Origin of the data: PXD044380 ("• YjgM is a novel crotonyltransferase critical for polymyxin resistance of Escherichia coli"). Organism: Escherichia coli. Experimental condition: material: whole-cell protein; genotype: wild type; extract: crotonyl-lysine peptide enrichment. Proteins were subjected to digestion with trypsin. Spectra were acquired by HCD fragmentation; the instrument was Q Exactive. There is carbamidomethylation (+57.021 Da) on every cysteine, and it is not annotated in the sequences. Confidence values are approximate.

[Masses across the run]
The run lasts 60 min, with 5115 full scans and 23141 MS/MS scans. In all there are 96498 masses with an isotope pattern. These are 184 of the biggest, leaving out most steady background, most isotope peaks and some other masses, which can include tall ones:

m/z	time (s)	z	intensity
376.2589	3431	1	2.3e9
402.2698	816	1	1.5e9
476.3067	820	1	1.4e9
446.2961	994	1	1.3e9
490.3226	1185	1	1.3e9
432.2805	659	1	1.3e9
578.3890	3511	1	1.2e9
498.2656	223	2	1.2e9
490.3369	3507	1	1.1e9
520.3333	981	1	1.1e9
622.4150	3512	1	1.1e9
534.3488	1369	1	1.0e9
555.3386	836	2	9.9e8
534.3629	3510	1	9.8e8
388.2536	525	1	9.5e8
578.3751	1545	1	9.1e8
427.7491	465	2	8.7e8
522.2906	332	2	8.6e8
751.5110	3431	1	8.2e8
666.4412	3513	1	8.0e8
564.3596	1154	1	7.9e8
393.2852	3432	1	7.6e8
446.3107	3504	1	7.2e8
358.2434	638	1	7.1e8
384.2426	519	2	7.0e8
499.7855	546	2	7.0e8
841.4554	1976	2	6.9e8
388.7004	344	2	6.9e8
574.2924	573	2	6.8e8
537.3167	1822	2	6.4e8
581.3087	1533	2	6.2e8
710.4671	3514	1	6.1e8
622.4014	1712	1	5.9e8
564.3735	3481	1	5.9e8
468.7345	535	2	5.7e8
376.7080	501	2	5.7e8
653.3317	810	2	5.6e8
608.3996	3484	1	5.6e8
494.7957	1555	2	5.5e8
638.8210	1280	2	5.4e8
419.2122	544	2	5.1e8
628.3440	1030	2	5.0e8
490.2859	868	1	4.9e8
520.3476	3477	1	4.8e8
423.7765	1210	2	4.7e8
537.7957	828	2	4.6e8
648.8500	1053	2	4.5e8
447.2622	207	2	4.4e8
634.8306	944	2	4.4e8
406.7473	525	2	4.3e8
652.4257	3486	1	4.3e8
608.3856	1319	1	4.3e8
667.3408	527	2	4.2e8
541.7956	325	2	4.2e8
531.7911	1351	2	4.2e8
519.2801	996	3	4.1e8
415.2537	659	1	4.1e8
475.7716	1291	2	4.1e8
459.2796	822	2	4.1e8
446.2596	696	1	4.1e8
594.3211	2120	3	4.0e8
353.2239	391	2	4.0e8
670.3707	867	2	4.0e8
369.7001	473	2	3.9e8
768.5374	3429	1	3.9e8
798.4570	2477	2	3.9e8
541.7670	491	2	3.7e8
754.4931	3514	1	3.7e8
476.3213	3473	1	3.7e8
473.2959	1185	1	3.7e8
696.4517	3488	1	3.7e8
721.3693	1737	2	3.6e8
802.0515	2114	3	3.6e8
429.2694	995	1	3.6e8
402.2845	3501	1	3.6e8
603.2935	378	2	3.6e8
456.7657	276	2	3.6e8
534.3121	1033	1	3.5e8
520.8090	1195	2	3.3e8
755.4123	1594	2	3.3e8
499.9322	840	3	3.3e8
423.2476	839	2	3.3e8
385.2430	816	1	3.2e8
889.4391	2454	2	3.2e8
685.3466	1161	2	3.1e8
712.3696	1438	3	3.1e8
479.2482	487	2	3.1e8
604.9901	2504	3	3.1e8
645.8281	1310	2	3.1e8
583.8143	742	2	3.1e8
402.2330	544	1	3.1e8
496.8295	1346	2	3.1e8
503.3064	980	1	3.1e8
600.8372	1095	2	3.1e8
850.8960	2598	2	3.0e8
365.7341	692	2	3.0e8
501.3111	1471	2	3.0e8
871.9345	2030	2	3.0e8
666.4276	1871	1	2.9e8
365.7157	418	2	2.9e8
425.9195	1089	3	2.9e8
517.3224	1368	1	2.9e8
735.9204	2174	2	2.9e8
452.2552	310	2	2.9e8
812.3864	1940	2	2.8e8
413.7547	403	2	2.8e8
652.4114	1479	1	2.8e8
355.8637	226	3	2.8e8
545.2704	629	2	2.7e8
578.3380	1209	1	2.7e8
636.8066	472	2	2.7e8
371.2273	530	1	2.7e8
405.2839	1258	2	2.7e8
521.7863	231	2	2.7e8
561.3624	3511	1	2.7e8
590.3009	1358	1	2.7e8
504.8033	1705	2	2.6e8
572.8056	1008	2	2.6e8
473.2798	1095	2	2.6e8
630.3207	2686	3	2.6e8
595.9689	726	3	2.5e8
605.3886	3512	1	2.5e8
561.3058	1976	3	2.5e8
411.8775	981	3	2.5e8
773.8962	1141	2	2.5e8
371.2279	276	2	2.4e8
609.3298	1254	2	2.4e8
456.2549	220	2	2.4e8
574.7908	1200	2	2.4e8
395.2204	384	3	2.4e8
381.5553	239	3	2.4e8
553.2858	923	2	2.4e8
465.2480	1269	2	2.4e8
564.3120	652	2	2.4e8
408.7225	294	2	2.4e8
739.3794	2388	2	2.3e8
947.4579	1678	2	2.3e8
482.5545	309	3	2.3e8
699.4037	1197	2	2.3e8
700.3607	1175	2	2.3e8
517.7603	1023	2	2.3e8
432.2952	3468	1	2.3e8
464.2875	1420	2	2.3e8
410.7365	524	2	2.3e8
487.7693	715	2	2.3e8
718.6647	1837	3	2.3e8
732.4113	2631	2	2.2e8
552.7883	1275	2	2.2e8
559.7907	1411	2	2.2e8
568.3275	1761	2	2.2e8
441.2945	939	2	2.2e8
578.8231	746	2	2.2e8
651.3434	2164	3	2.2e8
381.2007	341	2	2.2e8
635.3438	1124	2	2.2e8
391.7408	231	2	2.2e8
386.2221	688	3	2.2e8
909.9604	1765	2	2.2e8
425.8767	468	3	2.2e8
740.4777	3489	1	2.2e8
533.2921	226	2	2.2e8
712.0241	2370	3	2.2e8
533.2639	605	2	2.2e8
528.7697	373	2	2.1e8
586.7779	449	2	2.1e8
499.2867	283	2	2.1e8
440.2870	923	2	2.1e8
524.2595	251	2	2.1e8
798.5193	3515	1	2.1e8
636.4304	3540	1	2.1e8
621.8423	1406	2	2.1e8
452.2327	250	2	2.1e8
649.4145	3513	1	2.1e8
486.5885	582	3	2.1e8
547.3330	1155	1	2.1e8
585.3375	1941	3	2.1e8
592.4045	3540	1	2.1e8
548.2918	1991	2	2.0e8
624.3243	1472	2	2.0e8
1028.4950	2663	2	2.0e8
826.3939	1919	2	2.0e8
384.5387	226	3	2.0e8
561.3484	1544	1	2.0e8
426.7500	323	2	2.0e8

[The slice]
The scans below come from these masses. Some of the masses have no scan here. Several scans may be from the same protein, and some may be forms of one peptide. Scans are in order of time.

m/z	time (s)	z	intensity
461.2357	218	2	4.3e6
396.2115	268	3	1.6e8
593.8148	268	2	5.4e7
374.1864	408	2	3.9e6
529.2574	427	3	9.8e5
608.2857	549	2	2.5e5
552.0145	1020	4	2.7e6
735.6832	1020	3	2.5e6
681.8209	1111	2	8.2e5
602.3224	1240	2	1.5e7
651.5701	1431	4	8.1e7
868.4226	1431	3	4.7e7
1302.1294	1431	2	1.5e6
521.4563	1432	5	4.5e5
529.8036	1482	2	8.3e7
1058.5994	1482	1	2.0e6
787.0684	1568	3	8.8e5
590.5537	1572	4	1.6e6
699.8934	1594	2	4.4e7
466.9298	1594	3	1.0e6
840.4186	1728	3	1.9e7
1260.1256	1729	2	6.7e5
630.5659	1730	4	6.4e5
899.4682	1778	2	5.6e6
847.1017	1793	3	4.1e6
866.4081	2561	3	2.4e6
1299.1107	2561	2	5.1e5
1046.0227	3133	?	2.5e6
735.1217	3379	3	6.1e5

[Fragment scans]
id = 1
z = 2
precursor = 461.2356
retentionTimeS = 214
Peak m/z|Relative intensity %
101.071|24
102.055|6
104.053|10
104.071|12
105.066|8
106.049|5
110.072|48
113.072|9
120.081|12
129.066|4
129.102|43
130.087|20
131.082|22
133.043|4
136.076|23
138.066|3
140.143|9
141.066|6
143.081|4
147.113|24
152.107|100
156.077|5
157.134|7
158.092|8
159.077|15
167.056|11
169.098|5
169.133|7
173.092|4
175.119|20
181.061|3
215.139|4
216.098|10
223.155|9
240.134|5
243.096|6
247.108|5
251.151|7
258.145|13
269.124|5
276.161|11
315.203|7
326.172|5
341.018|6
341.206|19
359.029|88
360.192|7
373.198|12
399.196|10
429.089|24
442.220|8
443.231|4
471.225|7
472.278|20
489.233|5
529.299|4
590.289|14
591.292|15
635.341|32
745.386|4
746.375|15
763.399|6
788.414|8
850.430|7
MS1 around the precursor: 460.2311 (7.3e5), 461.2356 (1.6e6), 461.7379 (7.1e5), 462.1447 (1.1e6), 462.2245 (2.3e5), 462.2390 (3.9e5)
Likeliest peptide: ASQYK[+68.0262]EK [fairly high]
Protein: Pyruvate/proton symporter BtsT (btsT, P39396)
Assigned peaks: 147.113: y1 +K; 472.278: y3 +K[+68.0262]E; 635.341: y4 +Y; 763.399: y5 +Q; 850.430: y6 +S; 159.077: b2 +AS; 129.102: y1-H2O; 130.087: y1-NH3; 258.145: y2-H2O; 745.386: y5-H2O; 746.375: y5-NH3; 373.198: y5-H2O++; 141.066: b2-H2O; 269.124: b3-H2O; 131.082: a2; 471.225: internal YK[+68.0262]E-H2O; 489.233: internal YK[+68.0262]E; 101.071: imm. Q; 102.055: imm. E; 136.076: imm. Y

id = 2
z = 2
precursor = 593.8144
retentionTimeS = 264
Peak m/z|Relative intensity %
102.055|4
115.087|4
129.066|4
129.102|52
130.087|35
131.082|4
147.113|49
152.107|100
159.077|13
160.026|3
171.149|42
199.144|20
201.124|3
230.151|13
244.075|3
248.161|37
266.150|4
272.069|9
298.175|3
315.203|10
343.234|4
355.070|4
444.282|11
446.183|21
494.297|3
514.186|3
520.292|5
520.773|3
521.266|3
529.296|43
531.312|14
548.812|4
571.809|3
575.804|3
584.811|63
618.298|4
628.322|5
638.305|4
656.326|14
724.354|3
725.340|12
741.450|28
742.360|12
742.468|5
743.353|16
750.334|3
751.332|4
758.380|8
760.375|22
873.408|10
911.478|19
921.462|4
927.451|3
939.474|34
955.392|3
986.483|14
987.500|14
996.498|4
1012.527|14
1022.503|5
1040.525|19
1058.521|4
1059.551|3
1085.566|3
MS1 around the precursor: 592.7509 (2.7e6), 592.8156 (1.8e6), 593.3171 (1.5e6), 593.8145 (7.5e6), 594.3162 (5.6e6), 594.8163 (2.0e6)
Likeliest peptide: ECRPLSK[+68.0262]TK [high]
Protein: Small ribosomal subunit protein uS17 (rpsQ, P0AG65)
Assigned peaks: 147.113: y1 +K; 248.161: y2 +T; 444.282: y3 +K[+68.0262]; 531.312: y4 +S; 741.450: y6 +PL; 529.296: y8++ +CR; 446.183: b3 +ECR; 656.326: b5 +PL; 743.353: b6 +S; 939.474: b7 +K[+68.0262]; 1040.525: b8 +T; 129.102: y1-H2O; 130.087: y1-NH3; 230.151: y2-H2O; 520.292: y8-H2O++; 272.069: b2-H2O; 638.305: b5-H2O; 725.340: b6-H2O; 921.462: b7-H2O; 1022.503: b8-H2O; 102.055: a1; 628.322: a5; 911.478: a7; 1012.527: a8; 584.811: p-H2O++; 201.124: internal LS; 298.175: internal K[+68.0262]T; 494.297: internal PLSK[+68.0262]

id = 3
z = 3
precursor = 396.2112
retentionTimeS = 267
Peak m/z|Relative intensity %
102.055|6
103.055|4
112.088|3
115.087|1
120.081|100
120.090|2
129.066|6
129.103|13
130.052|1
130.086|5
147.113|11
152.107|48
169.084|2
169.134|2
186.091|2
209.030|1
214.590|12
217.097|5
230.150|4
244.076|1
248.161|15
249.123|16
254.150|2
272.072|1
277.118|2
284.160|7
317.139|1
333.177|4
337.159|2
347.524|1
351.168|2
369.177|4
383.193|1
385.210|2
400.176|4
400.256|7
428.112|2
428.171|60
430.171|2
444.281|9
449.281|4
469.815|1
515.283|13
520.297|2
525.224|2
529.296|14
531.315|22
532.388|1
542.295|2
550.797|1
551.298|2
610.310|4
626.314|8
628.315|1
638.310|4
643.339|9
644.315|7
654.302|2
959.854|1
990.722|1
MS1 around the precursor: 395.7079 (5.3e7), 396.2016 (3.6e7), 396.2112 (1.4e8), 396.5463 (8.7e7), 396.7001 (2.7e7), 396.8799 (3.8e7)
Same neutral mass as scan 2, in a different charge state and at about the same time. Recurring here: that scan's y1, y2, y3, y4 and y8++.
Likeliest peptide: ECRPLSK[+68.0262]TK [fairly high]
Protein: Small ribosomal subunit protein uS17 (rpsQ, P0AG65)
Assigned peaks: 147.113: y1 +K; 248.161: y2 +T; 444.281: y3 +K[+68.0262]; 531.315: y4 +S; 449.281: y7++ +RPL; 529.296: y8++ +C; 129.103: y1-H2O; 130.086: y1-NH3; 230.150: y2-H2O; 272.072: b2-H2O; 428.171: b3-H2O; 214.590: b3-H2O++; 525.224: b4-H2O; 638.310: b5-H2O; 102.055: a1; 385.210: internal SK[+68.0262]T; 112.088: imm. R-NH3

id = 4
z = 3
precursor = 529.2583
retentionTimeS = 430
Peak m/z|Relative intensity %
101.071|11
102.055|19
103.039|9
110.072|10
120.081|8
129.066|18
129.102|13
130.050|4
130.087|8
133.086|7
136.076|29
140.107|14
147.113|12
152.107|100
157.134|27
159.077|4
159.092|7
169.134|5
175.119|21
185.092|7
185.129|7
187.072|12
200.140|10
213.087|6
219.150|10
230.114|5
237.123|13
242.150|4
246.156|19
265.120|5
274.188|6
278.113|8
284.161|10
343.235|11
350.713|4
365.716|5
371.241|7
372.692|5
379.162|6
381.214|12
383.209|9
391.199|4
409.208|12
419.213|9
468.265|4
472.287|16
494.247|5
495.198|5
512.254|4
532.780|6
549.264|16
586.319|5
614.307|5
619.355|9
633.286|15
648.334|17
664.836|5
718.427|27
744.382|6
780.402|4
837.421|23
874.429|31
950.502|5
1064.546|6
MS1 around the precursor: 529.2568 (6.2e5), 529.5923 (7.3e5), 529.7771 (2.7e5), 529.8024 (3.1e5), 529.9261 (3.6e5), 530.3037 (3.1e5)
Likeliest peptide: AGETYNIGGHNEK[+68.0262]K [high]
Protein: dTDP-glucose 4,6-dehydratase 1 (rfbB, P37759)
Assigned peaks: 147.113: y1 +K; 343.235: y2 +K[+68.0262]; 586.319: y4 +NE; 780.402: y6 +GH; 837.421: y7 +G; 419.213: y7++; 950.502: y8 +I; 1064.546: y9 +N; 532.780: y9++; 614.307: y10++ +Y; 664.836: y11++ +T; 129.066: b2 +AG; 129.102: y1-H2O; 130.087: y1-NH3; 101.071: a2; 230.114: a3; 379.162: internal TYN; 391.199: internal YNI; 102.055: imm. E; 110.072: imm. H; 136.076: imm. Y

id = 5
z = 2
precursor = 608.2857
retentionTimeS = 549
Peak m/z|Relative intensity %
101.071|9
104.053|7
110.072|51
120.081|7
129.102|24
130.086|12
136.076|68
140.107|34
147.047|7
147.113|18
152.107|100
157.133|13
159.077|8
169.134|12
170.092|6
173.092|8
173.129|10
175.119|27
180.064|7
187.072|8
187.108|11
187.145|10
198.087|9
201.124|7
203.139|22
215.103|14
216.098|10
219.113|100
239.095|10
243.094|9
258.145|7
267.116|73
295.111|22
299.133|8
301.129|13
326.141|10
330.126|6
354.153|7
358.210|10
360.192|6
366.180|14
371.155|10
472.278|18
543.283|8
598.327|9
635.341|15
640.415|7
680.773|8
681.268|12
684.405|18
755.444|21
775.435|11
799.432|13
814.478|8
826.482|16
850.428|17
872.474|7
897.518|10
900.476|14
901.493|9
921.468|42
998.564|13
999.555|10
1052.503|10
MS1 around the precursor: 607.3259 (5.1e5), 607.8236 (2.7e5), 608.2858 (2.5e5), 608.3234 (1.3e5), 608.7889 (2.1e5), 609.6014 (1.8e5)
Compared with scan 1, this peptide measures about 294.10 Da heavier. The peaks in common include that scan's y1, y3, y4 and y6.
Likeliest peptide: YMASQYK[+68.0262]EK [fairly high]
Protein: Pyruvate/proton symporter BtsT (btsT, P39396)
Assigned peaks: 147.113: y1 +K; 472.278: y3 +K[+68.0262]E; 635.341: y4 +Y; 850.428: y6 +SQ; 921.468: y7 +A; 1052.503: y8 +M; 295.111: b2 +YM; 129.102: y1-H2O; 130.086: y1-NH3; 258.145: y2-H2O; 267.116: a2; 101.071: imm. Q; 104.053: imm. M; 136.076: imm. Y

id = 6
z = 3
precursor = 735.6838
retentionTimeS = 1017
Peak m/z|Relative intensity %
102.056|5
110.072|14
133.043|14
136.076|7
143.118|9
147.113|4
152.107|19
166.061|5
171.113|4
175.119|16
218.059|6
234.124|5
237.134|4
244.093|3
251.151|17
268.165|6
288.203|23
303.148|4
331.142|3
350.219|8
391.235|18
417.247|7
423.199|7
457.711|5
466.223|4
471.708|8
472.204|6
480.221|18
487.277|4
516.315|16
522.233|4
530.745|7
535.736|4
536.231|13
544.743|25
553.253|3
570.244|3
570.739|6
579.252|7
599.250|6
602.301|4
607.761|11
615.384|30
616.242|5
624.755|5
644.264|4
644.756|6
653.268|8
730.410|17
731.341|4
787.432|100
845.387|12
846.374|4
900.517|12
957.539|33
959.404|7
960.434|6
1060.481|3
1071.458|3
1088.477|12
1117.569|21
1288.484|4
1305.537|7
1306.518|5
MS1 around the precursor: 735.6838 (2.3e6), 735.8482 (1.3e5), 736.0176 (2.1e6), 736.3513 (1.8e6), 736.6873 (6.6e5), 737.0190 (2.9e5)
Likeliest peptide: LHVHDENNECGIGDVVEIR [high]
Protein: Small ribosomal subunit protein uS17 (rpsQ, P0AG65)
Assigned peaks: 175.119: y1 +R; 288.203: y2 +I; 417.247: y3 +E; 516.315: y4 +V; 615.384: y5 +V; 730.410: y6 +D; 787.432: y7 +G; 900.517: y8 +I; 957.539: y9 +G; 1117.569: y10 +C; 251.151: b2 +LH; 350.219: b3 +V; 487.277: b4 +H; 602.301: b5 +D; 731.341: b6 +E; 845.387: b7 +N; 423.199: b7++; 480.221: b8++ +N; 1088.477: b9 +E; 544.743: b9++; 624.755: b10++ +C; 1305.537: b11 +G; 653.268: b11++; 471.708: b8-NH3++; 1071.458: b9-NH3; 535.736: b9-H2O++; 536.231: b9-NH3++; 616.242: b10-NH3++; 644.264: b11-H2O++; 644.756: b11-NH3++; 1060.481: a9; 143.118: internal GI-CO; 171.113: internal GI; 218.059: internal CG; 237.134: internal HV; 244.093: internal EN; 331.142: internal CGI; 102.056: imm. E; 110.072: imm. H; 133.043: imm. C(cam)

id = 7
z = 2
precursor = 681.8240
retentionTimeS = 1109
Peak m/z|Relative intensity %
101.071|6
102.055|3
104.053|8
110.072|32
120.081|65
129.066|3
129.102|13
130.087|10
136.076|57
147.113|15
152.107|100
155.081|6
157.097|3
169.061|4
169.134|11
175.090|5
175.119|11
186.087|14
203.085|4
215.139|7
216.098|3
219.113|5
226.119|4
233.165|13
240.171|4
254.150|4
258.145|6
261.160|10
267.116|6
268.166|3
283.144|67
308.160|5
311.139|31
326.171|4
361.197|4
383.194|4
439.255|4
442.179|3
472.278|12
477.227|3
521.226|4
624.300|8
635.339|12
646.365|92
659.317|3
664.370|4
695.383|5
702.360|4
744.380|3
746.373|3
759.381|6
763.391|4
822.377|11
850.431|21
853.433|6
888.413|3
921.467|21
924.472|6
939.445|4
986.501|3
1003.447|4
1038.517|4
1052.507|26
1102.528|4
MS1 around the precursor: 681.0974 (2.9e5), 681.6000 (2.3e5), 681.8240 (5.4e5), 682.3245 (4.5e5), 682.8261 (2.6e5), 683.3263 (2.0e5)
Relative to scan 5, the neutral mass is about 147.08 Da heavier. Recurring here: that scan's y1, y3, y4, y6, y7 and y8. Shifted by that mass: scan 5's b2 to 442.179 (b3 here).
Likeliest peptide: FYMASQYK[+68.0262]EK [fairly high]
Protein: Pyruvate/proton symporter BtsT (btsT, P39396)
Assigned peaks: 147.113: y1 +K; 472.278: y3 +K[+68.0262]E; 635.339: y4 +Y; 763.391: y5 +Q; 850.431: y6 +S; 921.467: y7 +A; 1052.507: y8 +M; 311.139: b2 +FY; 442.179: b3 +M; 129.102: y1-H2O; 130.087: y1-NH3; 258.145: y2-H2O; 746.373: y5-NH3; 283.144: a2; 175.090: internal MA-CO; 203.085: internal MA; 216.098: internal SQ; 308.160: internal K[+68.0262]E-H2O; 326.171: internal K[+68.0262]E; 101.071: imm. Q; 102.055: imm. E; 104.053: imm. M; 120.081: imm. F; 136.076: imm. Y

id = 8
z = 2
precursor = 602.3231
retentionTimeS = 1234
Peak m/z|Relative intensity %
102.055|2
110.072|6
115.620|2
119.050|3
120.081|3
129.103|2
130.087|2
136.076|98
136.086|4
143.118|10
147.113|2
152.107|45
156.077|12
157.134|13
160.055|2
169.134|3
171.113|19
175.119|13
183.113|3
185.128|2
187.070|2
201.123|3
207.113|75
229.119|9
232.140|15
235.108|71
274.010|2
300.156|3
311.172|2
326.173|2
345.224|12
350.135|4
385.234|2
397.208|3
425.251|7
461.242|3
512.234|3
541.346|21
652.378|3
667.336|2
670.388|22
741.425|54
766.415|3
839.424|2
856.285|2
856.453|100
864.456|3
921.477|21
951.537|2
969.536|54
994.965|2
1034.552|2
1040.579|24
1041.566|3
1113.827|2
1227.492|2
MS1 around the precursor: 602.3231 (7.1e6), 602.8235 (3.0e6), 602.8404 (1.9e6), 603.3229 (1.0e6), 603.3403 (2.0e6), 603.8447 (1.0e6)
Likeliest peptide: YAIDAEK[+68.0262]IGR [high]
Protein: dTDP-glucose 4,6-dehydratase 1 (rfbB, P37759)
Assigned peaks: 175.119: y1 +R; 232.140: y2 +G; 345.224: y3 +I; 541.346: y4 +K[+68.0262]; 670.388: y5 +E; 741.425: y6 +A; 856.453: y7 +D; 969.536: y8 +I; 1040.579: y9 +A; 235.108: b2 +YA; 652.378: y5-H2O; 839.424: y7-NH3; 207.113: a2; 143.118: internal IG-CO; 157.134: internal AI-CO; 171.113: internal IG; 185.128: internal AI; 187.070: internal DA; 201.123: internal ID-CO; 229.119: internal ID; 300.156: internal AID; 326.173: internal EK[+68.0262]; 397.208: internal AEK[+68.0262]; 512.234: internal DAEK[+68.0262]; 102.055: imm. E; 136.076: imm. Y

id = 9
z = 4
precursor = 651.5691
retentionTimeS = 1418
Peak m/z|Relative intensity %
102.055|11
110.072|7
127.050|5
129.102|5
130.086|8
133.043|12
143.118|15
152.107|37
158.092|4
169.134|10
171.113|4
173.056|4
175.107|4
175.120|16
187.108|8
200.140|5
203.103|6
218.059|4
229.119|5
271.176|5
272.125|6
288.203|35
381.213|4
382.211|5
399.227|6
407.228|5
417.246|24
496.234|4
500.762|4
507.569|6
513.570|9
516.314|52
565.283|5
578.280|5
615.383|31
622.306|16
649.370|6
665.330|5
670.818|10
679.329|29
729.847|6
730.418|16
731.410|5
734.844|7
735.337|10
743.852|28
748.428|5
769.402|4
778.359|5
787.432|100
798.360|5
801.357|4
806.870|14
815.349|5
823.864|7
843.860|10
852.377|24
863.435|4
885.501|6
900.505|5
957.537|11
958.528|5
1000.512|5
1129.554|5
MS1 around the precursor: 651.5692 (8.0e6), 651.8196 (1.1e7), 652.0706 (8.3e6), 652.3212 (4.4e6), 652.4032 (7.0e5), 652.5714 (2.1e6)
Compared with scan 6, this peptide measures about 398.22 Da heavier. Shared peaks include that scan's y2, y3, y4, y5, y6, y7, y8 and y9. Shifted by that mass: that scan's b2 to 649.370 (b5 here), b3 to 748.428 (b6 here), b4 to 885.501 (b7 here), b5 to 1000.512 (b8 here), b6 to 1129.554 (b9 here).
Likeliest peptide: TTK[+68.0262]LHVHDENNECGIGDVVEIR [high]
Protein: Small ribosomal subunit protein uS17 (rpsQ, P0AG65)
Assigned peaks: 175.120: y1 +R; 288.203: y2 +I; 417.246: y3 +E; 516.314: y4 +V; 615.383: y5 +V; 730.418: y6 +D; 787.432: y7 +G; 900.505: y8 +I; 957.537: y9 +G; 203.103: b2 +TT; 399.227: b3 +K[+68.0262]; 649.370: b5 +LH; 748.428: b6 +V; 885.501: b7 +H; 1000.512: b8 +D; 500.762: b8++; 1129.554: b9 +E; 565.283: b9++; 622.306: b10++ +N; 679.329: b11++ +N; 743.852: b12++ +E; 496.234: b12+++; 823.864: b13++ +C; 852.377: b14++ +G; 158.092: y1-NH3; 271.176: y2-NH3; 381.213: b3-H2O; 731.410: b6-NH3; 670.818: b11-NH3++; 734.844: b12-H2O++; 735.337: b12-NH3++; 815.349: b13-NH3++; 843.860: b14-NH3++; 175.107: a2; 143.118: internal GI-CO; 171.113: internal GI; 173.056: internal GD; 218.059: internal CG; 229.119: internal VE; 272.125: internal GDV; 102.055: imm. E; 110.072: imm. H; 133.043: imm. C(cam)

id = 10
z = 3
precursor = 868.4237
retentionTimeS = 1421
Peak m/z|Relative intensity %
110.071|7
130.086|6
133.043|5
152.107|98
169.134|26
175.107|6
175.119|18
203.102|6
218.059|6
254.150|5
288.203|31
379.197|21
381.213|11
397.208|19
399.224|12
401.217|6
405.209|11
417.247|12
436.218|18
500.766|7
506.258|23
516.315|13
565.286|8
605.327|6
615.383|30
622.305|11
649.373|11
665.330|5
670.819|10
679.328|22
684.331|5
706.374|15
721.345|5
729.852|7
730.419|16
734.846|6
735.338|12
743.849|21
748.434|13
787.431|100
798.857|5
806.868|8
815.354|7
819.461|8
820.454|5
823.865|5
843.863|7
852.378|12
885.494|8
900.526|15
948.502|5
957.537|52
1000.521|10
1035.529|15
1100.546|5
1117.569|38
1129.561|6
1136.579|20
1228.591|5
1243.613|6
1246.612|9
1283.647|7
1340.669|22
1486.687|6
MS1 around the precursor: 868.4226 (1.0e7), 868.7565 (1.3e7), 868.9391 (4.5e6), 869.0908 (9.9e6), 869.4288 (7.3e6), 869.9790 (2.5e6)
The same neutral mass as scan 9, at another charge and at about the same time. Recurring here: that scan's b14++, y1, y2, y3, y4, y5, y7 and y9.
Likeliest peptide: TTK[+68.0262]LHVHDENNECGIGDVVEIR [high]
Protein: Small ribosomal subunit protein uS17 (rpsQ, P0AG65)
Assigned peaks: 175.119: y1 +R; 288.203: y2 +I; 417.247: y3 +E; 516.315: y4 +V; 615.383: y5 +V; 787.431: y7 +GD; 957.537: y9 +GI; 1117.569: y10 +C; 1246.612: y11 +E; 203.102: b2 +TT; 399.224: b3 +K[+68.0262]; 649.373: b5 +LH; 748.434: b6 +V; 885.494: b7 +H; 1000.521: b8 +D; 500.766: b8++; 1129.561: b9 +E; 565.286: b9++; 1243.613: b10 +N; 622.305: b10++; 679.328: b11++ +N; 1486.687: b12 +E; 743.849: b12++; 823.865: b13++ +C; 852.378: b14++ +G; 1100.546: y10-NH3; 1228.591: y11-H2O; 381.213: b3-H2O; 670.819: b11-NH3++; 734.846: b12-H2O++; 735.338: b12-NH3++; 815.354: b13-NH3++; 843.863: b14-NH3++; 175.107: a2; 218.059: internal CG; 110.071: imm. H; 133.043: imm. C(cam)

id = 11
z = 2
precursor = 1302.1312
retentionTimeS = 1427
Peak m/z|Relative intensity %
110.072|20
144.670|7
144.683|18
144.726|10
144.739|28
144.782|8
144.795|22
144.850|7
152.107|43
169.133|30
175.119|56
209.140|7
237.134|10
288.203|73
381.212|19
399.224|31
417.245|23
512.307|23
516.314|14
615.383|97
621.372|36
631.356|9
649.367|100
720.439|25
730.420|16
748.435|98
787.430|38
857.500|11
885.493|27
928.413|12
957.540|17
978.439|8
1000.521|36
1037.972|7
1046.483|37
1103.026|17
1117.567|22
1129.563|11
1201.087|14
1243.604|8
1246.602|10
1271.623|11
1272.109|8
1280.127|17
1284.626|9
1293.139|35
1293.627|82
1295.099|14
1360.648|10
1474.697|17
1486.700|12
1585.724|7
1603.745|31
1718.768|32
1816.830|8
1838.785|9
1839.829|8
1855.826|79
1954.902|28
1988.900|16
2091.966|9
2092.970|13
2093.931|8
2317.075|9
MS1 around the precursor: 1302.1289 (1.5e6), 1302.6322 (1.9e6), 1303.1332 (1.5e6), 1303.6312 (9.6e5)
Same neutral mass as scan 9, in a different charge state and at about the same time. Shared peaks include that scan's b9, y1, y2, y3, y4, y5, y7 and y9.
Likeliest peptide: TTK[+68.0262]LHVHDENNECGIGDVVEIR [high]
Protein: Small ribosomal subunit protein uS17 (rpsQ, P0AG65)
Assigned peaks: 175.119: y1 +R; 288.203: y2 +I; 417.245: y3 +E; 516.314: y4 +V; 615.383: y5 +V; 787.430: y7 +GD; 957.540: y9 +GI; 1117.567: y10 +C; 1246.602: y11 +E; 1360.648: y12 +N; 1474.697: y13 +N; 1603.745: y14 +E; 1718.768: y15 +D; 1855.826: y16 +H; 928.413: y16++; 1954.902: y17 +V; 2091.966: y18 +H; 1046.483: y18++; 1103.026: y19++ +L; 1201.087: y20++ +K[+68.0262]; 399.224: b3 +TTK[+68.0262]; 512.307: b4 +L; 649.367: b5 +H; 748.435: b6 +V; 885.493: b7 +H; 1000.521: b8 +D; 1129.563: b9 +E; 1243.604: b10 +N; 1486.700: b12 +NE; 1816.830: b15 +CGI; 1585.724: y14-H2O; 1838.785: y16-NH3; 1037.972: y18-NH3++; 381.212: b3-H2O; 631.356: b5-H2O; 621.372: a5; 720.439: a6; 857.500: a7; 1293.627: p-NH3++; 209.140: internal HV-CO; 237.134: internal HV; 110.072: imm. H; 2092.970: y18 isotope

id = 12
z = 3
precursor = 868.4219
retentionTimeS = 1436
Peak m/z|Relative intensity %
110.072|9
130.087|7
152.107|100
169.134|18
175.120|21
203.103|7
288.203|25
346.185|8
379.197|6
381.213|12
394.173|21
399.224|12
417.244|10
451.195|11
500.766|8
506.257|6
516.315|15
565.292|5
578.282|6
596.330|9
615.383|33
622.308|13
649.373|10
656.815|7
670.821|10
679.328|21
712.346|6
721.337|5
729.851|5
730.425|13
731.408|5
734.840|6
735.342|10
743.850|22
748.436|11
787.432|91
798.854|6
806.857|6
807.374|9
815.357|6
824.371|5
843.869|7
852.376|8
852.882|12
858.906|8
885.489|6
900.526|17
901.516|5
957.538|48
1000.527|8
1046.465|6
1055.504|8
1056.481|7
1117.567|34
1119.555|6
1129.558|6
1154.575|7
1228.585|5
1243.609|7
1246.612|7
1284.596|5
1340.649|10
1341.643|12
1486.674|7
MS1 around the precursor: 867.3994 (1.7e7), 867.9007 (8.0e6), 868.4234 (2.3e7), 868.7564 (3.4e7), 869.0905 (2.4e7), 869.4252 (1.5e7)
The same neutral mass as scan 9, at another charge and at about the same time. Recurring here: that scan's b14++, y1, y2, y3, y4, y5, y7 and y9.
Likeliest peptide: TTK[+68.0262]LHVHDENNECGIGDVVEIR [high]
Protein: Small ribosomal subunit protein uS17 (rpsQ, P0AG65)
Assigned peaks: 175.120: y1 +R; 288.203: y2 +I; 417.244: y3 +E; 516.315: y4 +V; 615.383: y5 +V; 787.432: y7 +GD; 957.538: y9 +GI; 1117.567: y10 +C; 1246.612: y11 +E; 203.103: b2 +TT; 399.224: b3 +K[+68.0262]; 649.373: b5 +LH; 748.436: b6 +V; 885.489: b7 +H; 1000.527: b8 +D; 500.766: b8++; 1129.558: b9 +E; 565.292: b9++; 1243.609: b10 +N; 622.308: b10++; 679.328: b11++ +N; 743.850: b12++ +E; 852.376: b14++ +CG; 381.213: b3-H2O; 730.425: b6-H2O; 731.408: b6-NH3; 670.821: b11-NH3++; 734.840: b12-H2O++; 735.342: b12-NH3++; 815.357: b13-NH3++; 843.869: b14-NH3++; 110.072: imm. H; 852.882: b14++ isotope

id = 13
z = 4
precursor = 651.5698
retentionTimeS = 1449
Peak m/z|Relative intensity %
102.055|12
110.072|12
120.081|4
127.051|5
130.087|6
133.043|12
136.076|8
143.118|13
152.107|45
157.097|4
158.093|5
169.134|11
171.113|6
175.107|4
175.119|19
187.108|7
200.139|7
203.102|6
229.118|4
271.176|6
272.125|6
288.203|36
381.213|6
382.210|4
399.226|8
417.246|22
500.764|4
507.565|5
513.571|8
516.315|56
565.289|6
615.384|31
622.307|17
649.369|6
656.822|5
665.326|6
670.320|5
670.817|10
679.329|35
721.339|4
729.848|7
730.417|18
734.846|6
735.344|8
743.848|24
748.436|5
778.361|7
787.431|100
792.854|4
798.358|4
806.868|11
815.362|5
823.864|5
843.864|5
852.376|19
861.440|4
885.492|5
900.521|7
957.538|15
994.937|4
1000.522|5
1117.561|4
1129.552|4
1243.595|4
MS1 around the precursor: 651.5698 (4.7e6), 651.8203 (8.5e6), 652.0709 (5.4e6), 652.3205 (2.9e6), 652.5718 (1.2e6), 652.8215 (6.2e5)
The same neutral mass as scan 10, at another charge and at about the same time. The peaks in common include scan 10's y1, y2, y3, y4, y5, y7, y9 and y10.
Likeliest peptide: TTK[+68.0262]LHVHDENNECGIGDVVEIR [high]
Protein: Small ribosomal subunit protein uS17 (rpsQ, P0AG65)
Assigned peaks: 175.119: y1 +R; 288.203: y2 +I; 417.246: y3 +E; 516.315: y4 +V; 615.384: y5 +V; 730.417: y6 +D; 787.431: y7 +G; 900.521: y8 +I; 957.538: y9 +G; 1117.561: y10 +C; 203.102: b2 +TT; 399.226: b3 +K[+68.0262]; 649.369: b5 +LH; 748.436: b6 +V; 885.492: b7 +H; 1000.522: b8 +D; 500.764: b8++; 1129.552: b9 +E; 565.289: b9++; 1243.595: b10 +N; 622.307: b10++; 679.329: b11++ +N; 743.848: b12++ +E; 823.864: b13++ +C; 852.376: b14++ +G; 994.937: b17++ +IGD; 158.093: y1-NH3; 271.176: y2-NH3; 381.213: b3-H2O; 670.320: b11-H2O++; 670.817: b11-NH3++; 734.846: b12-H2O++; 735.344: b12-NH3++; 815.362: b13-NH3++; 843.864: b14-NH3++; 175.107: a2; 143.118: internal GI-CO; 171.113: internal GI; 229.118: internal VE; 272.125: internal GDV; 102.055: imm. E; 110.072: imm. H; 133.043: imm. C(cam)

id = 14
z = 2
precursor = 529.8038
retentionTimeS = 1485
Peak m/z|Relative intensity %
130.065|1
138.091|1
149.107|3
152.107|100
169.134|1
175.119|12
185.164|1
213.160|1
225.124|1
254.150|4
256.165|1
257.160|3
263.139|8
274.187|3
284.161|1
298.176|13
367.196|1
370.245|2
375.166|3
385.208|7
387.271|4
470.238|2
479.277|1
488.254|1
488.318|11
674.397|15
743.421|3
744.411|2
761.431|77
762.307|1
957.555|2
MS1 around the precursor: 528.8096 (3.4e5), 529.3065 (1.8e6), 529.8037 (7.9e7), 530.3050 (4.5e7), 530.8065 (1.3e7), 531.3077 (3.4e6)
Likeliest peptide: TK[+68.0262]SWTLVR [high]
Protein: Small ribosomal subunit protein uS17 (rpsQ, P0AG65)
Assigned peaks: 175.119: y1 +R; 274.187: y2 +V; 387.271: y3 +L; 488.318: y4 +T; 674.397: y5 +W; 761.431: y6 +S; 957.555: y7 +K[+68.0262]; 479.277: y7++; 298.176: b2 +TK[+68.0262]; 385.208: b3 +S; 257.160: y2-NH3; 370.245: y3-NH3; 743.421: y6-H2O; 744.411: y6-NH3; 367.196: b3-H2O; 185.164: internal LV-CO; 213.160: internal LV; 256.165: internal K[+68.0262]S-CO; 284.161: internal K[+68.0262]S; 375.166: internal SWT; 470.238: internal K[+68.0262]SW; 488.254: internal SWTL

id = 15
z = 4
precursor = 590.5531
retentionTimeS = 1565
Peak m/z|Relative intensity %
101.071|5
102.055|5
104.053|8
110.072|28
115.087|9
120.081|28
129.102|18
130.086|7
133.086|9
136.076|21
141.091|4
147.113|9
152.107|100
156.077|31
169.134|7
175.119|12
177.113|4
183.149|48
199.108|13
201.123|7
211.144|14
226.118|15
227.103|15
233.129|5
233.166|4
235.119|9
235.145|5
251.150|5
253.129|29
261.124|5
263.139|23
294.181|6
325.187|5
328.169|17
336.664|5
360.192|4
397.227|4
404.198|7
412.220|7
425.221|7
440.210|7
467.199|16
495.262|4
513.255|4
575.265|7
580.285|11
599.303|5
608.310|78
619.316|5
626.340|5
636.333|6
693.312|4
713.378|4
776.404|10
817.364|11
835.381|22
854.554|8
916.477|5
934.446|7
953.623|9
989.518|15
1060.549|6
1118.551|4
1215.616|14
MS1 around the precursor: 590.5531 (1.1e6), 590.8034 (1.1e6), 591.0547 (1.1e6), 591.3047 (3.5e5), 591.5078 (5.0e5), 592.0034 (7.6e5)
Likeliest peptide: TDKETPYVPIPEGGVK[+68.0262]ISSHH [high]
Protein: Pyruvate/proton symporter BtsT (btsT, P39396)
Assigned peaks: 156.077: y1 +H; 467.199: y4 +SSH; 580.285: y5 +I; 776.404: y6 +K[+68.0262]; 989.518: y9 +GGV; 495.262: y9++; 1118.551: y10 +E; 1215.616: y11 +P; 608.310: y11++; 713.378: y13++ +PI; 575.265: b5; 336.664: b6++ +P; 835.381: b7 +Y; 934.446: b8 +V; 599.303: y11-H2O++; 817.364: b7-H2O; 360.192: internal PYV; 636.333: internal PEGGVK[+68.0262]; 102.055: imm. E; 110.072: imm. H; 136.076: imm. Y

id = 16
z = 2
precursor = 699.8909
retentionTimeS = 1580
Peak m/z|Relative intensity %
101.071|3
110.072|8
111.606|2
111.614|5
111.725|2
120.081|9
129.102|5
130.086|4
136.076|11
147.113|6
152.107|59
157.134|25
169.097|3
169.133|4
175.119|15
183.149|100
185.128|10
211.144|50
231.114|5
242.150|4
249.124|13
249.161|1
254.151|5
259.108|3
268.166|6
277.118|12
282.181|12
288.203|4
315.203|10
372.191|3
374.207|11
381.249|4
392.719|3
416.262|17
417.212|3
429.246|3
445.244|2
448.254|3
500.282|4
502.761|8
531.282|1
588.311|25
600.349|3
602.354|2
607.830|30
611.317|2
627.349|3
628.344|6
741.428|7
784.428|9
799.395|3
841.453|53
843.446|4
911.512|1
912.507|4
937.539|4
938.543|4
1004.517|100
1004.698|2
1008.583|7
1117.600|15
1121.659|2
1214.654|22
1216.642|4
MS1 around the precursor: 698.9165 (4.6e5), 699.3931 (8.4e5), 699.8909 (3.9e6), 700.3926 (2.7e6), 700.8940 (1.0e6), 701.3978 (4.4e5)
Likeliest peptide: ALPIYGK[+68.0262]GDQIR [high]
Protein: dTDP-glucose 4,6-dehydratase 1 (rfbB, P37759)
Assigned peaks: 175.119: y1 +R; 288.203: y2 +I; 416.262: y3 +Q; 588.311: y5 +GD; 784.428: y6 +K[+68.0262]; 392.719: y6++; 841.453: y7 +G; 1004.517: y8 +Y; 502.761: y8++; 1117.600: y9 +I; 1214.654: y10 +P; 607.830: y10++; 185.128: b2 +AL; 282.181: b3 +P; 157.134: a2; 183.149: internal LP-CO; 211.144: internal LP; 242.150: internal QI; 254.151: internal GK[+68.0262]; 374.207: internal PIY; 417.212: internal YGK[+68.0262]; 627.349: internal PIYGK[+68.0262]; 101.071: imm. Q; 136.076: imm. Y

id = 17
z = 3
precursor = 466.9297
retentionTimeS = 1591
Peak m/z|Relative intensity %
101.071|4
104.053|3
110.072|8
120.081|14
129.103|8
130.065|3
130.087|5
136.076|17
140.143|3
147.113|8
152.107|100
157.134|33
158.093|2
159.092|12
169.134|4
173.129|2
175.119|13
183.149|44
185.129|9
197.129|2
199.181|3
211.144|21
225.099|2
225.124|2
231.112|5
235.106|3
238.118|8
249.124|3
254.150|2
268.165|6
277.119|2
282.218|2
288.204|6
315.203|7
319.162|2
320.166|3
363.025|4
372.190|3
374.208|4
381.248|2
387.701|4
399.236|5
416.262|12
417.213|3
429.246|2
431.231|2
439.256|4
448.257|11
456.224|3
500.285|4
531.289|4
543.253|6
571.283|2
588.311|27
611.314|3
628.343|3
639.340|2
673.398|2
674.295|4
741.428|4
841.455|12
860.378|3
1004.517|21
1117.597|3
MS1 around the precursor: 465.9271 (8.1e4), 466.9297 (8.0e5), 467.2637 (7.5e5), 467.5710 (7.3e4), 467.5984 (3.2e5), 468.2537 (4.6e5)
The same neutral mass as scan 16, in a different charge state and at about the same time. The peaks in common include that scan's b2, y1, y2, y3, y5, y7, y8 and y9.
Likeliest peptide: ALPIYGK[+68.0262]GDQIR [high]
Protein: dTDP-glucose 4,6-dehydratase 1 (rfbB, P37759)
Assigned peaks: 175.119: y1 +R; 288.204: y2 +I; 416.262: y3 +Q; 531.289: y4 +D; 588.311: y5 +G; 841.455: y7 +GK[+68.0262]; 1004.517: y8 +Y; 1117.597: y9 +I; 185.129: b2 +AL; 158.093: y1-NH3; 399.236: y3-NH3; 571.283: y5-NH3; 157.134: a2; 374.208: internal PIY; 417.213: internal YGK[+68.0262]; 431.231: internal PIYG; 101.071: imm. Q; 136.076: imm. Y

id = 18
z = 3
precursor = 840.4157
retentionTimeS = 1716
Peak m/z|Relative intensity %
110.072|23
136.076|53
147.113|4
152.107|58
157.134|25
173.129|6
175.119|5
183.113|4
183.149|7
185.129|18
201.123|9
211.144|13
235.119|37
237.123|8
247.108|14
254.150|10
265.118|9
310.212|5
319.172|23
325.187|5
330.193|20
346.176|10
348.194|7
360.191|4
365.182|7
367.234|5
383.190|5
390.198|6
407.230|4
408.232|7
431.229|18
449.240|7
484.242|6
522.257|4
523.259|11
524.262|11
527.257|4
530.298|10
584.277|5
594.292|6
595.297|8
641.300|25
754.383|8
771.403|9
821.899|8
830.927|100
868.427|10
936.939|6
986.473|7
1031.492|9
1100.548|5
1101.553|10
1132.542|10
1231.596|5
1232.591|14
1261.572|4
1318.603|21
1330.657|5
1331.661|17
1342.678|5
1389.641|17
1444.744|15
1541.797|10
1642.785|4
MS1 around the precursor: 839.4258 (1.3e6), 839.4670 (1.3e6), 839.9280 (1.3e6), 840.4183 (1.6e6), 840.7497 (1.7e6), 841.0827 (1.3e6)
Likeliest peptide: ALYTVVTEGK[+68.0262]AGETYNIGGHNEK [high]
Protein: dTDP-glucose 4,6-dehydratase 1 (rfbB, P37759)
Assigned peaks: 147.113: y1 +K; 390.198: y3 +NE; 527.257: y4 +H; 584.277: y5 +G; 641.300: y6 +G; 754.383: y7 +I; 868.427: y8 +N; 1031.492: y9 +Y; 1132.542: y10 +T; 1261.572: y11 +E; 1318.603: y12 +G; 1389.641: y13 +A; 1642.785: y15 +GK[+68.0262]; 821.899: y15++; 936.939: y17++ +TE; 986.473: y18++ +V; 185.129: b2 +AL; 348.194: b3 +Y; 449.240: b4 +T; 431.229: b4-H2O; 530.298: b5-H2O; 157.134: a2; 325.187: internal GK[+68.0262]A; 365.182: internal EGK[+68.0262]-H2O; 383.190: internal EGK[+68.0262]; 484.242: internal TEGK[+68.0262]; 110.072: imm. H; 136.076: imm. Y

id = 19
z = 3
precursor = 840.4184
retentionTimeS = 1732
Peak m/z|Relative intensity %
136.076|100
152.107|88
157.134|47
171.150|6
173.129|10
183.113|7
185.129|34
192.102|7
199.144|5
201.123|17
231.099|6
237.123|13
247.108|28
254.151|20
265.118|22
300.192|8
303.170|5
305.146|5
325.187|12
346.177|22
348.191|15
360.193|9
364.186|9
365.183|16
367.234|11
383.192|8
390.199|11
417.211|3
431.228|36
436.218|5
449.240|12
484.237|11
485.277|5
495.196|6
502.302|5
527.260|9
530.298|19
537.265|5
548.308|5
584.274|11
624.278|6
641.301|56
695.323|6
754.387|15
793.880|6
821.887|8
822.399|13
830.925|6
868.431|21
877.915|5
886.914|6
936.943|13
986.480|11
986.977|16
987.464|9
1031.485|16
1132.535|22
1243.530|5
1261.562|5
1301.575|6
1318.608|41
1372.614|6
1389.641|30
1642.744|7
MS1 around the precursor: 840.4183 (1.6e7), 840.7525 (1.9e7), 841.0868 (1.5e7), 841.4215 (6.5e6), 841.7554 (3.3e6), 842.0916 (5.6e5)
Same precursor as scan 18 and at about the same time. Recurring here: that scan's y9, y10, y11, y12, y13, y15++, y17++ and y18++.
Likeliest peptide: ALYTVVTEGK[+68.0262]AGETYNIGGHNEK [high]
Protein: dTDP-glucose 4,6-dehydratase 1 (rfbB, P37759)
Assigned peaks: 390.199: y3 +NEK; 527.260: y4 +H; 584.274: y5 +G; 641.301: y6 +G; 754.387: y7 +I; 868.431: y8 +N; 1031.485: y9 +Y; 1132.535: y10 +T; 1261.562: y11 +E; 1318.608: y12 +G; 1389.641: y13 +A; 695.323: y13++; 821.887: y15++ +GK[+68.0262]; 936.943: y17++ +TE; 986.480: y18++ +V; 185.129: b2 +AL; 348.191: b3 +Y; 449.240: b4 +T; 548.308: b5 +V; 624.278: y6-NH3; 1301.575: y12-NH3; 1372.614: y13-NH3; 877.915: y16-NH3++; 431.228: b4-H2O; 530.298: b5-H2O; 157.134: a2; 171.150: internal VV-CO; 173.129: internal TV-CO; 183.113: internal TV-H2O; 199.144: internal VV; 201.123: internal TV; 231.099: internal TE; 237.123: internal YT-CO; 247.108: internal YT-H2O; 254.151: internal GK[+68.0262]; 265.118: internal YT; 300.192: internal TVV; 325.187: internal GK[+68.0262]A; 346.177: internal YTV-H2O; 364.186: internal YTV; 365.183: internal EGK[+68.0262]-H2O; 383.192: internal EGK[+68.0262]; 484.237: internal TEGK[+68.0262]; 136.076: imm. Y; 986.977: y18++ isotope

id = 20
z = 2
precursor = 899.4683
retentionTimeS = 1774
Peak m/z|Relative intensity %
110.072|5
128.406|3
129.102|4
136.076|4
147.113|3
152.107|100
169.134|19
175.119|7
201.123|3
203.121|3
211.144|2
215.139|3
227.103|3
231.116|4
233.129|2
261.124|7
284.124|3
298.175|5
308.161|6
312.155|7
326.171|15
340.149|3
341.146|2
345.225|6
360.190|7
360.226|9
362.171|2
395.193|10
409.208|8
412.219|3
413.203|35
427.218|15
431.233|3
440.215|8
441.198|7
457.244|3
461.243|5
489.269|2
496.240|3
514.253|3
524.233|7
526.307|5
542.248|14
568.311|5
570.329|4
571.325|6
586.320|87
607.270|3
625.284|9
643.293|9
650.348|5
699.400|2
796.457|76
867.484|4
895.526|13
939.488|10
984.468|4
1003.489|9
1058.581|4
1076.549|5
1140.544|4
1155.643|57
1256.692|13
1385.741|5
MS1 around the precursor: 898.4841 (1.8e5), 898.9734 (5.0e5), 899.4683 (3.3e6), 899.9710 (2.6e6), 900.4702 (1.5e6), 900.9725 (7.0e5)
Likeliest peptide: TDK[+68.0262]ETPYVPIPEGGVK [high]
Protein: Pyruvate/proton symporter BtsT (btsT, P39396)
Assigned peaks: 147.113: y1 +K; 360.226: y4 +GGV; 489.269: y5 +E; 586.320: y6 +P; 699.400: y7 +I; 796.457: y8 +P; 895.526: y9 +V; 1058.581: y10 +Y; 1155.643: y11 +P; 1256.692: y12 +T; 1385.741: y13 +E; 413.203: b3 +TDK[+68.0262]; 542.248: b4 +E; 643.293: b5 +T; 129.102: y1-H2O; 568.311: y6-H2O; 395.193: b3-H2O; 524.233: b4-H2O; 625.284: b5-H2O; 984.468: b8-H2O; 514.253: a4; 211.144: internal PI; 227.103: internal PE; 233.129: internal PY-CO; 261.124: internal PY; 284.124: internal PEG; 298.175: internal K[+68.0262]E-CO; 308.161: internal K[+68.0262]E-H2O; 312.155: internal DK[+68.0262]; 326.171: internal K[+68.0262]E; 341.146: internal PEGG; 360.190: internal PYV; 362.171: internal TPY; 409.208: internal K[+68.0262]ET-H2O; 427.218: internal K[+68.0262]ET; 440.215: internal PEGGV; 441.198: internal DK[+68.0262]E; 457.244: internal PYVP; 461.243: internal TPYV; 570.329: internal PYVPI; 136.076: imm. Y
Looks chimeric with: MVVTLIHPIAM[+15.9949]DDGLR, charge 2, m/z 898.97; its peaks: 175.119: y1; 231.116: b2; 345.225: y3; 431.233: b4; 1003.489: y9; 1140.544: y10

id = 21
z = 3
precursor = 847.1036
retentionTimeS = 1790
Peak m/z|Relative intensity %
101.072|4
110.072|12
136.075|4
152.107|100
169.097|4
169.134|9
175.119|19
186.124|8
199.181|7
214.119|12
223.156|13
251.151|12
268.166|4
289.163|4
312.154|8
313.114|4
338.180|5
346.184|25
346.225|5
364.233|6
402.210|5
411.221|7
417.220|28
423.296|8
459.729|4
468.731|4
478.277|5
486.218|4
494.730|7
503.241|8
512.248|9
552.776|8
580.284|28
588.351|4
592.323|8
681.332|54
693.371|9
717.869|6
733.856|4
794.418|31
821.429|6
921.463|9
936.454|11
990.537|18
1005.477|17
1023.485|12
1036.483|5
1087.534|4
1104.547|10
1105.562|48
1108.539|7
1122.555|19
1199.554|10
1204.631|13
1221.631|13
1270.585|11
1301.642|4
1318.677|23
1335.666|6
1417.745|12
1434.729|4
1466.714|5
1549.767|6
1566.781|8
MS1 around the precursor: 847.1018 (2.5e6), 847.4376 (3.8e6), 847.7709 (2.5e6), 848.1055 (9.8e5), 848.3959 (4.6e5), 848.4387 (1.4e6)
Likeliest peptide: HIINNTQDSVVNVDK[+68.0262]LTYAGNR [high]
Protein: dTDP-glucose 4,6-dehydratase 1 (rfbB, P37759)
Assigned peaks: 175.119: y1 +R; 289.163: y2 +N; 346.184: y3 +G; 417.220: y4 +A; 580.284: y5 +Y; 681.332: y6 +T; 794.418: y7 +L; 990.537: y8 +K[+68.0262]; 1105.562: y9 +D; 1204.631: y10 +V; 1318.677: y11 +N; 1417.745: y12 +V; 251.151: b2 +HI; 364.233: b3 +I; 478.277: b4 +N; 592.323: b5 +N; 693.371: b6 +T; 821.429: b7 +Q; 411.221: b7++; 936.454: b8 +D; 468.731: b8++; 1023.485: b9 +S; 512.248: b9++; 1122.555: b10 +V; 1221.631: b11 +V; 1335.666: b12 +N; 1434.729: b13 +V; 717.869: b13++; 1549.767: b14 +D; 1301.642: y11-NH3; 346.225: b3-H2O; 338.180: b6-H2O++; 402.210: b7-H2O++; 459.729: b8-H2O++; 1005.477: b9-H2O; 503.241: b9-H2O++; 1104.547: b10-H2O; 552.776: b10-H2O++; 223.156: a2; 186.124: internal VN-CO; 214.119: internal VN; 312.154: internal DK[+68.0262]; 101.072: imm. Q; 110.072: imm. H; 136.075: imm. Y

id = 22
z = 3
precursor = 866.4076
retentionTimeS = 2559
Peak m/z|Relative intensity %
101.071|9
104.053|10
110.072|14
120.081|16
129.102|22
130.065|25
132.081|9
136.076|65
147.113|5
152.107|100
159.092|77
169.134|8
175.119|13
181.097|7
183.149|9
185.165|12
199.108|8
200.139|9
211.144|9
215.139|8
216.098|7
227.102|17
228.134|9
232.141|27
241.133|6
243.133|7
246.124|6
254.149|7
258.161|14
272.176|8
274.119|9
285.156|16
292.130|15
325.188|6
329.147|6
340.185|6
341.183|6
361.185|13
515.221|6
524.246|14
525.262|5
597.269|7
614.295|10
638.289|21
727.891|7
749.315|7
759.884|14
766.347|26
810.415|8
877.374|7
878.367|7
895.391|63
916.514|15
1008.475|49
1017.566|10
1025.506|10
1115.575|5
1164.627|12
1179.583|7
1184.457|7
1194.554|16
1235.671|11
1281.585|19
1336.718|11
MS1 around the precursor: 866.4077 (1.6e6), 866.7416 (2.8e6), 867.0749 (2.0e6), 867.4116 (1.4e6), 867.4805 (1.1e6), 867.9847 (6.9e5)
Likeliest peptide: WVDNVK[+68.0262]SGAYQSWIEQNYEGR [high]
Protein: dTDP-glucose 4,6-dehydratase 1 (rfbB, P37759)
Assigned peaks: 175.119: y1 +R; 232.141: y2 +G; 361.185: y3 +E; 181.097: y3++; 524.246: y4 +Y; 638.289: y5 +N; 766.347: y6 +Q; 895.391: y7 +E; 1008.475: y8 +I; 1194.554: y9 +W; 1281.585: y10 +S; 515.221: b4; 614.295: b5 +V; 810.415: b6 +K[+68.0262]; 1025.506: b9 +SGA; 749.315: y6-NH3; 877.374: y7-H2O; 878.367: y7-NH3; 597.269: b5-NH3; 258.161: a2; 215.139: internal IE-CO; 216.098: internal QS; 243.133: internal IE; 246.124: internal SW-CO; 274.119: internal SW; 292.130: internal YQ; 329.147: internal VDN; 341.183: internal K[+68.0262]SG; 101.071: imm. Q; 136.076: imm. Y; 159.092: imm. W

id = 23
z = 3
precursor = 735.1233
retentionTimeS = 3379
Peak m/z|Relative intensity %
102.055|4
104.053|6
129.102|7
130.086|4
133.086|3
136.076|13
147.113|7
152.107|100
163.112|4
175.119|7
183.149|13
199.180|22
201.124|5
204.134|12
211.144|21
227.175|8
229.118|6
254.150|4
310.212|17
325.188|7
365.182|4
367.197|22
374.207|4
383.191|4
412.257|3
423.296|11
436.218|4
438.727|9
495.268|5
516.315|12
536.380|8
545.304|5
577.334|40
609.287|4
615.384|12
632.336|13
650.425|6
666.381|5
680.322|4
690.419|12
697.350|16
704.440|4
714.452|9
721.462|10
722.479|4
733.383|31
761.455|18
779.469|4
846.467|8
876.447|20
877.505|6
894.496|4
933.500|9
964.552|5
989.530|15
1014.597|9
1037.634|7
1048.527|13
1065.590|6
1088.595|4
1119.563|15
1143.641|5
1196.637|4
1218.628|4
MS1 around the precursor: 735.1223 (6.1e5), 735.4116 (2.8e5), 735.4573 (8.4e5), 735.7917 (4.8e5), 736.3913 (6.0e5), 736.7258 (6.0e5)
Likeliest peptide: LIPLVILNALEGK[+68.0262]ALPIYGK [high]
Protein: dTDP-glucose 4,6-dehydratase 1 (rfbB, P37759)
Assigned peaks: 147.113: y1 +K; 204.134: y2 +G; 367.197: y3 +Y; 577.334: y5 +PI; 690.419: y6 +L; 761.455: y7 +A; 1014.597: y9 +GK[+68.0262]; 1143.641: y10 +E; 227.175: b2 +LI; 536.380: b5 +PLV; 129.102: y1-H2O; 130.086: y1-NH3; 199.180: a2; 310.212: internal PLV; 325.188: internal GK[+68.0262]A; 365.182: internal EGK[+68.0262]-H2O; 374.207: internal PIY; 383.191: internal EGK[+68.0262]; 412.257: internal ILNA; 423.296: internal IPLV; 650.425: internal PLVILN; 102.055: imm. E; 136.076: imm. Y

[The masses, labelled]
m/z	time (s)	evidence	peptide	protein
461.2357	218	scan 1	ASQYK[+68.0262]EK	btsT
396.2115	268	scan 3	ECRPLSK[+68.0262]TK	rpsQ
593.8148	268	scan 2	ECRPLSK[+68.0262]TK	rpsQ
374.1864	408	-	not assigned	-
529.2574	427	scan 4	AGETYNIGGHNEK[+68.0262]K	rfbB
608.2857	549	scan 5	YMASQYK[+68.0262]EK	btsT
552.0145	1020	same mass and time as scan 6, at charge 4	LHVHDENNECGIGDVVEIR	rpsQ
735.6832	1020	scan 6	LHVHDENNECGIGDVVEIR	rpsQ
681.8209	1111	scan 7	FYMASQYK[+68.0262]EK	btsT
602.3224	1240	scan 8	YAIDAEK[+68.0262]IGR	rfbB
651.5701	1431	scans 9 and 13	TTK[+68.0262]LHVHDENNECGIGDVVEIR	rpsQ
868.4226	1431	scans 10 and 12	TTK[+68.0262]LHVHDENNECGIGDVVEIR	rpsQ
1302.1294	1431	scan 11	TTK[+68.0262]LHVHDENNECGIGDVVEIR	rpsQ
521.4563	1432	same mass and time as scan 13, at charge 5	TTK[+68.0262]LHVHDENNECGIGDVVEIR	rpsQ
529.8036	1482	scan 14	TK[+68.0262]SWTLVR	rpsQ
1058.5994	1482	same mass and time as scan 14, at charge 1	TK[+68.0262]SWTLVR	rpsQ
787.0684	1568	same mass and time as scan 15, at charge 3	TDKETPYVPIPEGGVK[+68.0262]ISSHH	btsT
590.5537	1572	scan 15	TDKETPYVPIPEGGVK[+68.0262]ISSHH	btsT
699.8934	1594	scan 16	ALPIYGK[+68.0262]GDQIR	rfbB
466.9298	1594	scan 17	ALPIYGK[+68.0262]GDQIR	rfbB
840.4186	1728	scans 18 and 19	ALYTVVTEGK[+68.0262]AGETYNIGGHNEK	rfbB
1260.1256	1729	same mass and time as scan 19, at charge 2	ALYTVVTEGK[+68.0262]AGETYNIGGHNEK	rfbB
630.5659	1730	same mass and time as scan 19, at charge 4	ALYTVVTEGK[+68.0262]AGETYNIGGHNEK	rfbB
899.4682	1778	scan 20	TDK[+68.0262]ETPYVPIPEGGVK	btsT
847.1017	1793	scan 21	HIINNTQDSVVNVDK[+68.0262]LTYAGNR	rfbB
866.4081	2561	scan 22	WVDNVK[+68.0262]SGAYQSWIEQNYEGR	rfbB
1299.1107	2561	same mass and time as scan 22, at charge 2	WVDNVK[+68.0262]SGAYQSWIEQNYEGR	rfbB
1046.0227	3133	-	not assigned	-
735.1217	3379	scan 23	LIPLVILNALEGK[+68.0262]ALPIYGK	rfbB

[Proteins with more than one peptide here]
- Scans 1, 5, 7, 15 and 20: 5 peptides of Pyruvate/proton symporter BtsT (btsT, P39396). These scans cover residues 630-639 and 696-716 of its 716 residues.
- Scans 2, 3, 6, 9, 10, 11, 12, 13 and 14: 4 peptides of Small ribosomal subunit protein uS17 (rpsQ, P0AG65). These scans cover residues 41-77 of its 84 residues.
- Scans 4, 8, 16, 17, 18, 19, 21, 22 and 23: 7 peptides of dTDP-glucose 4,6-dehydratase 1 (rfbB, P37759). These scans cover residues 19-40, 207-231, 242-265, 304-313 and 340-360 of its 361 residues.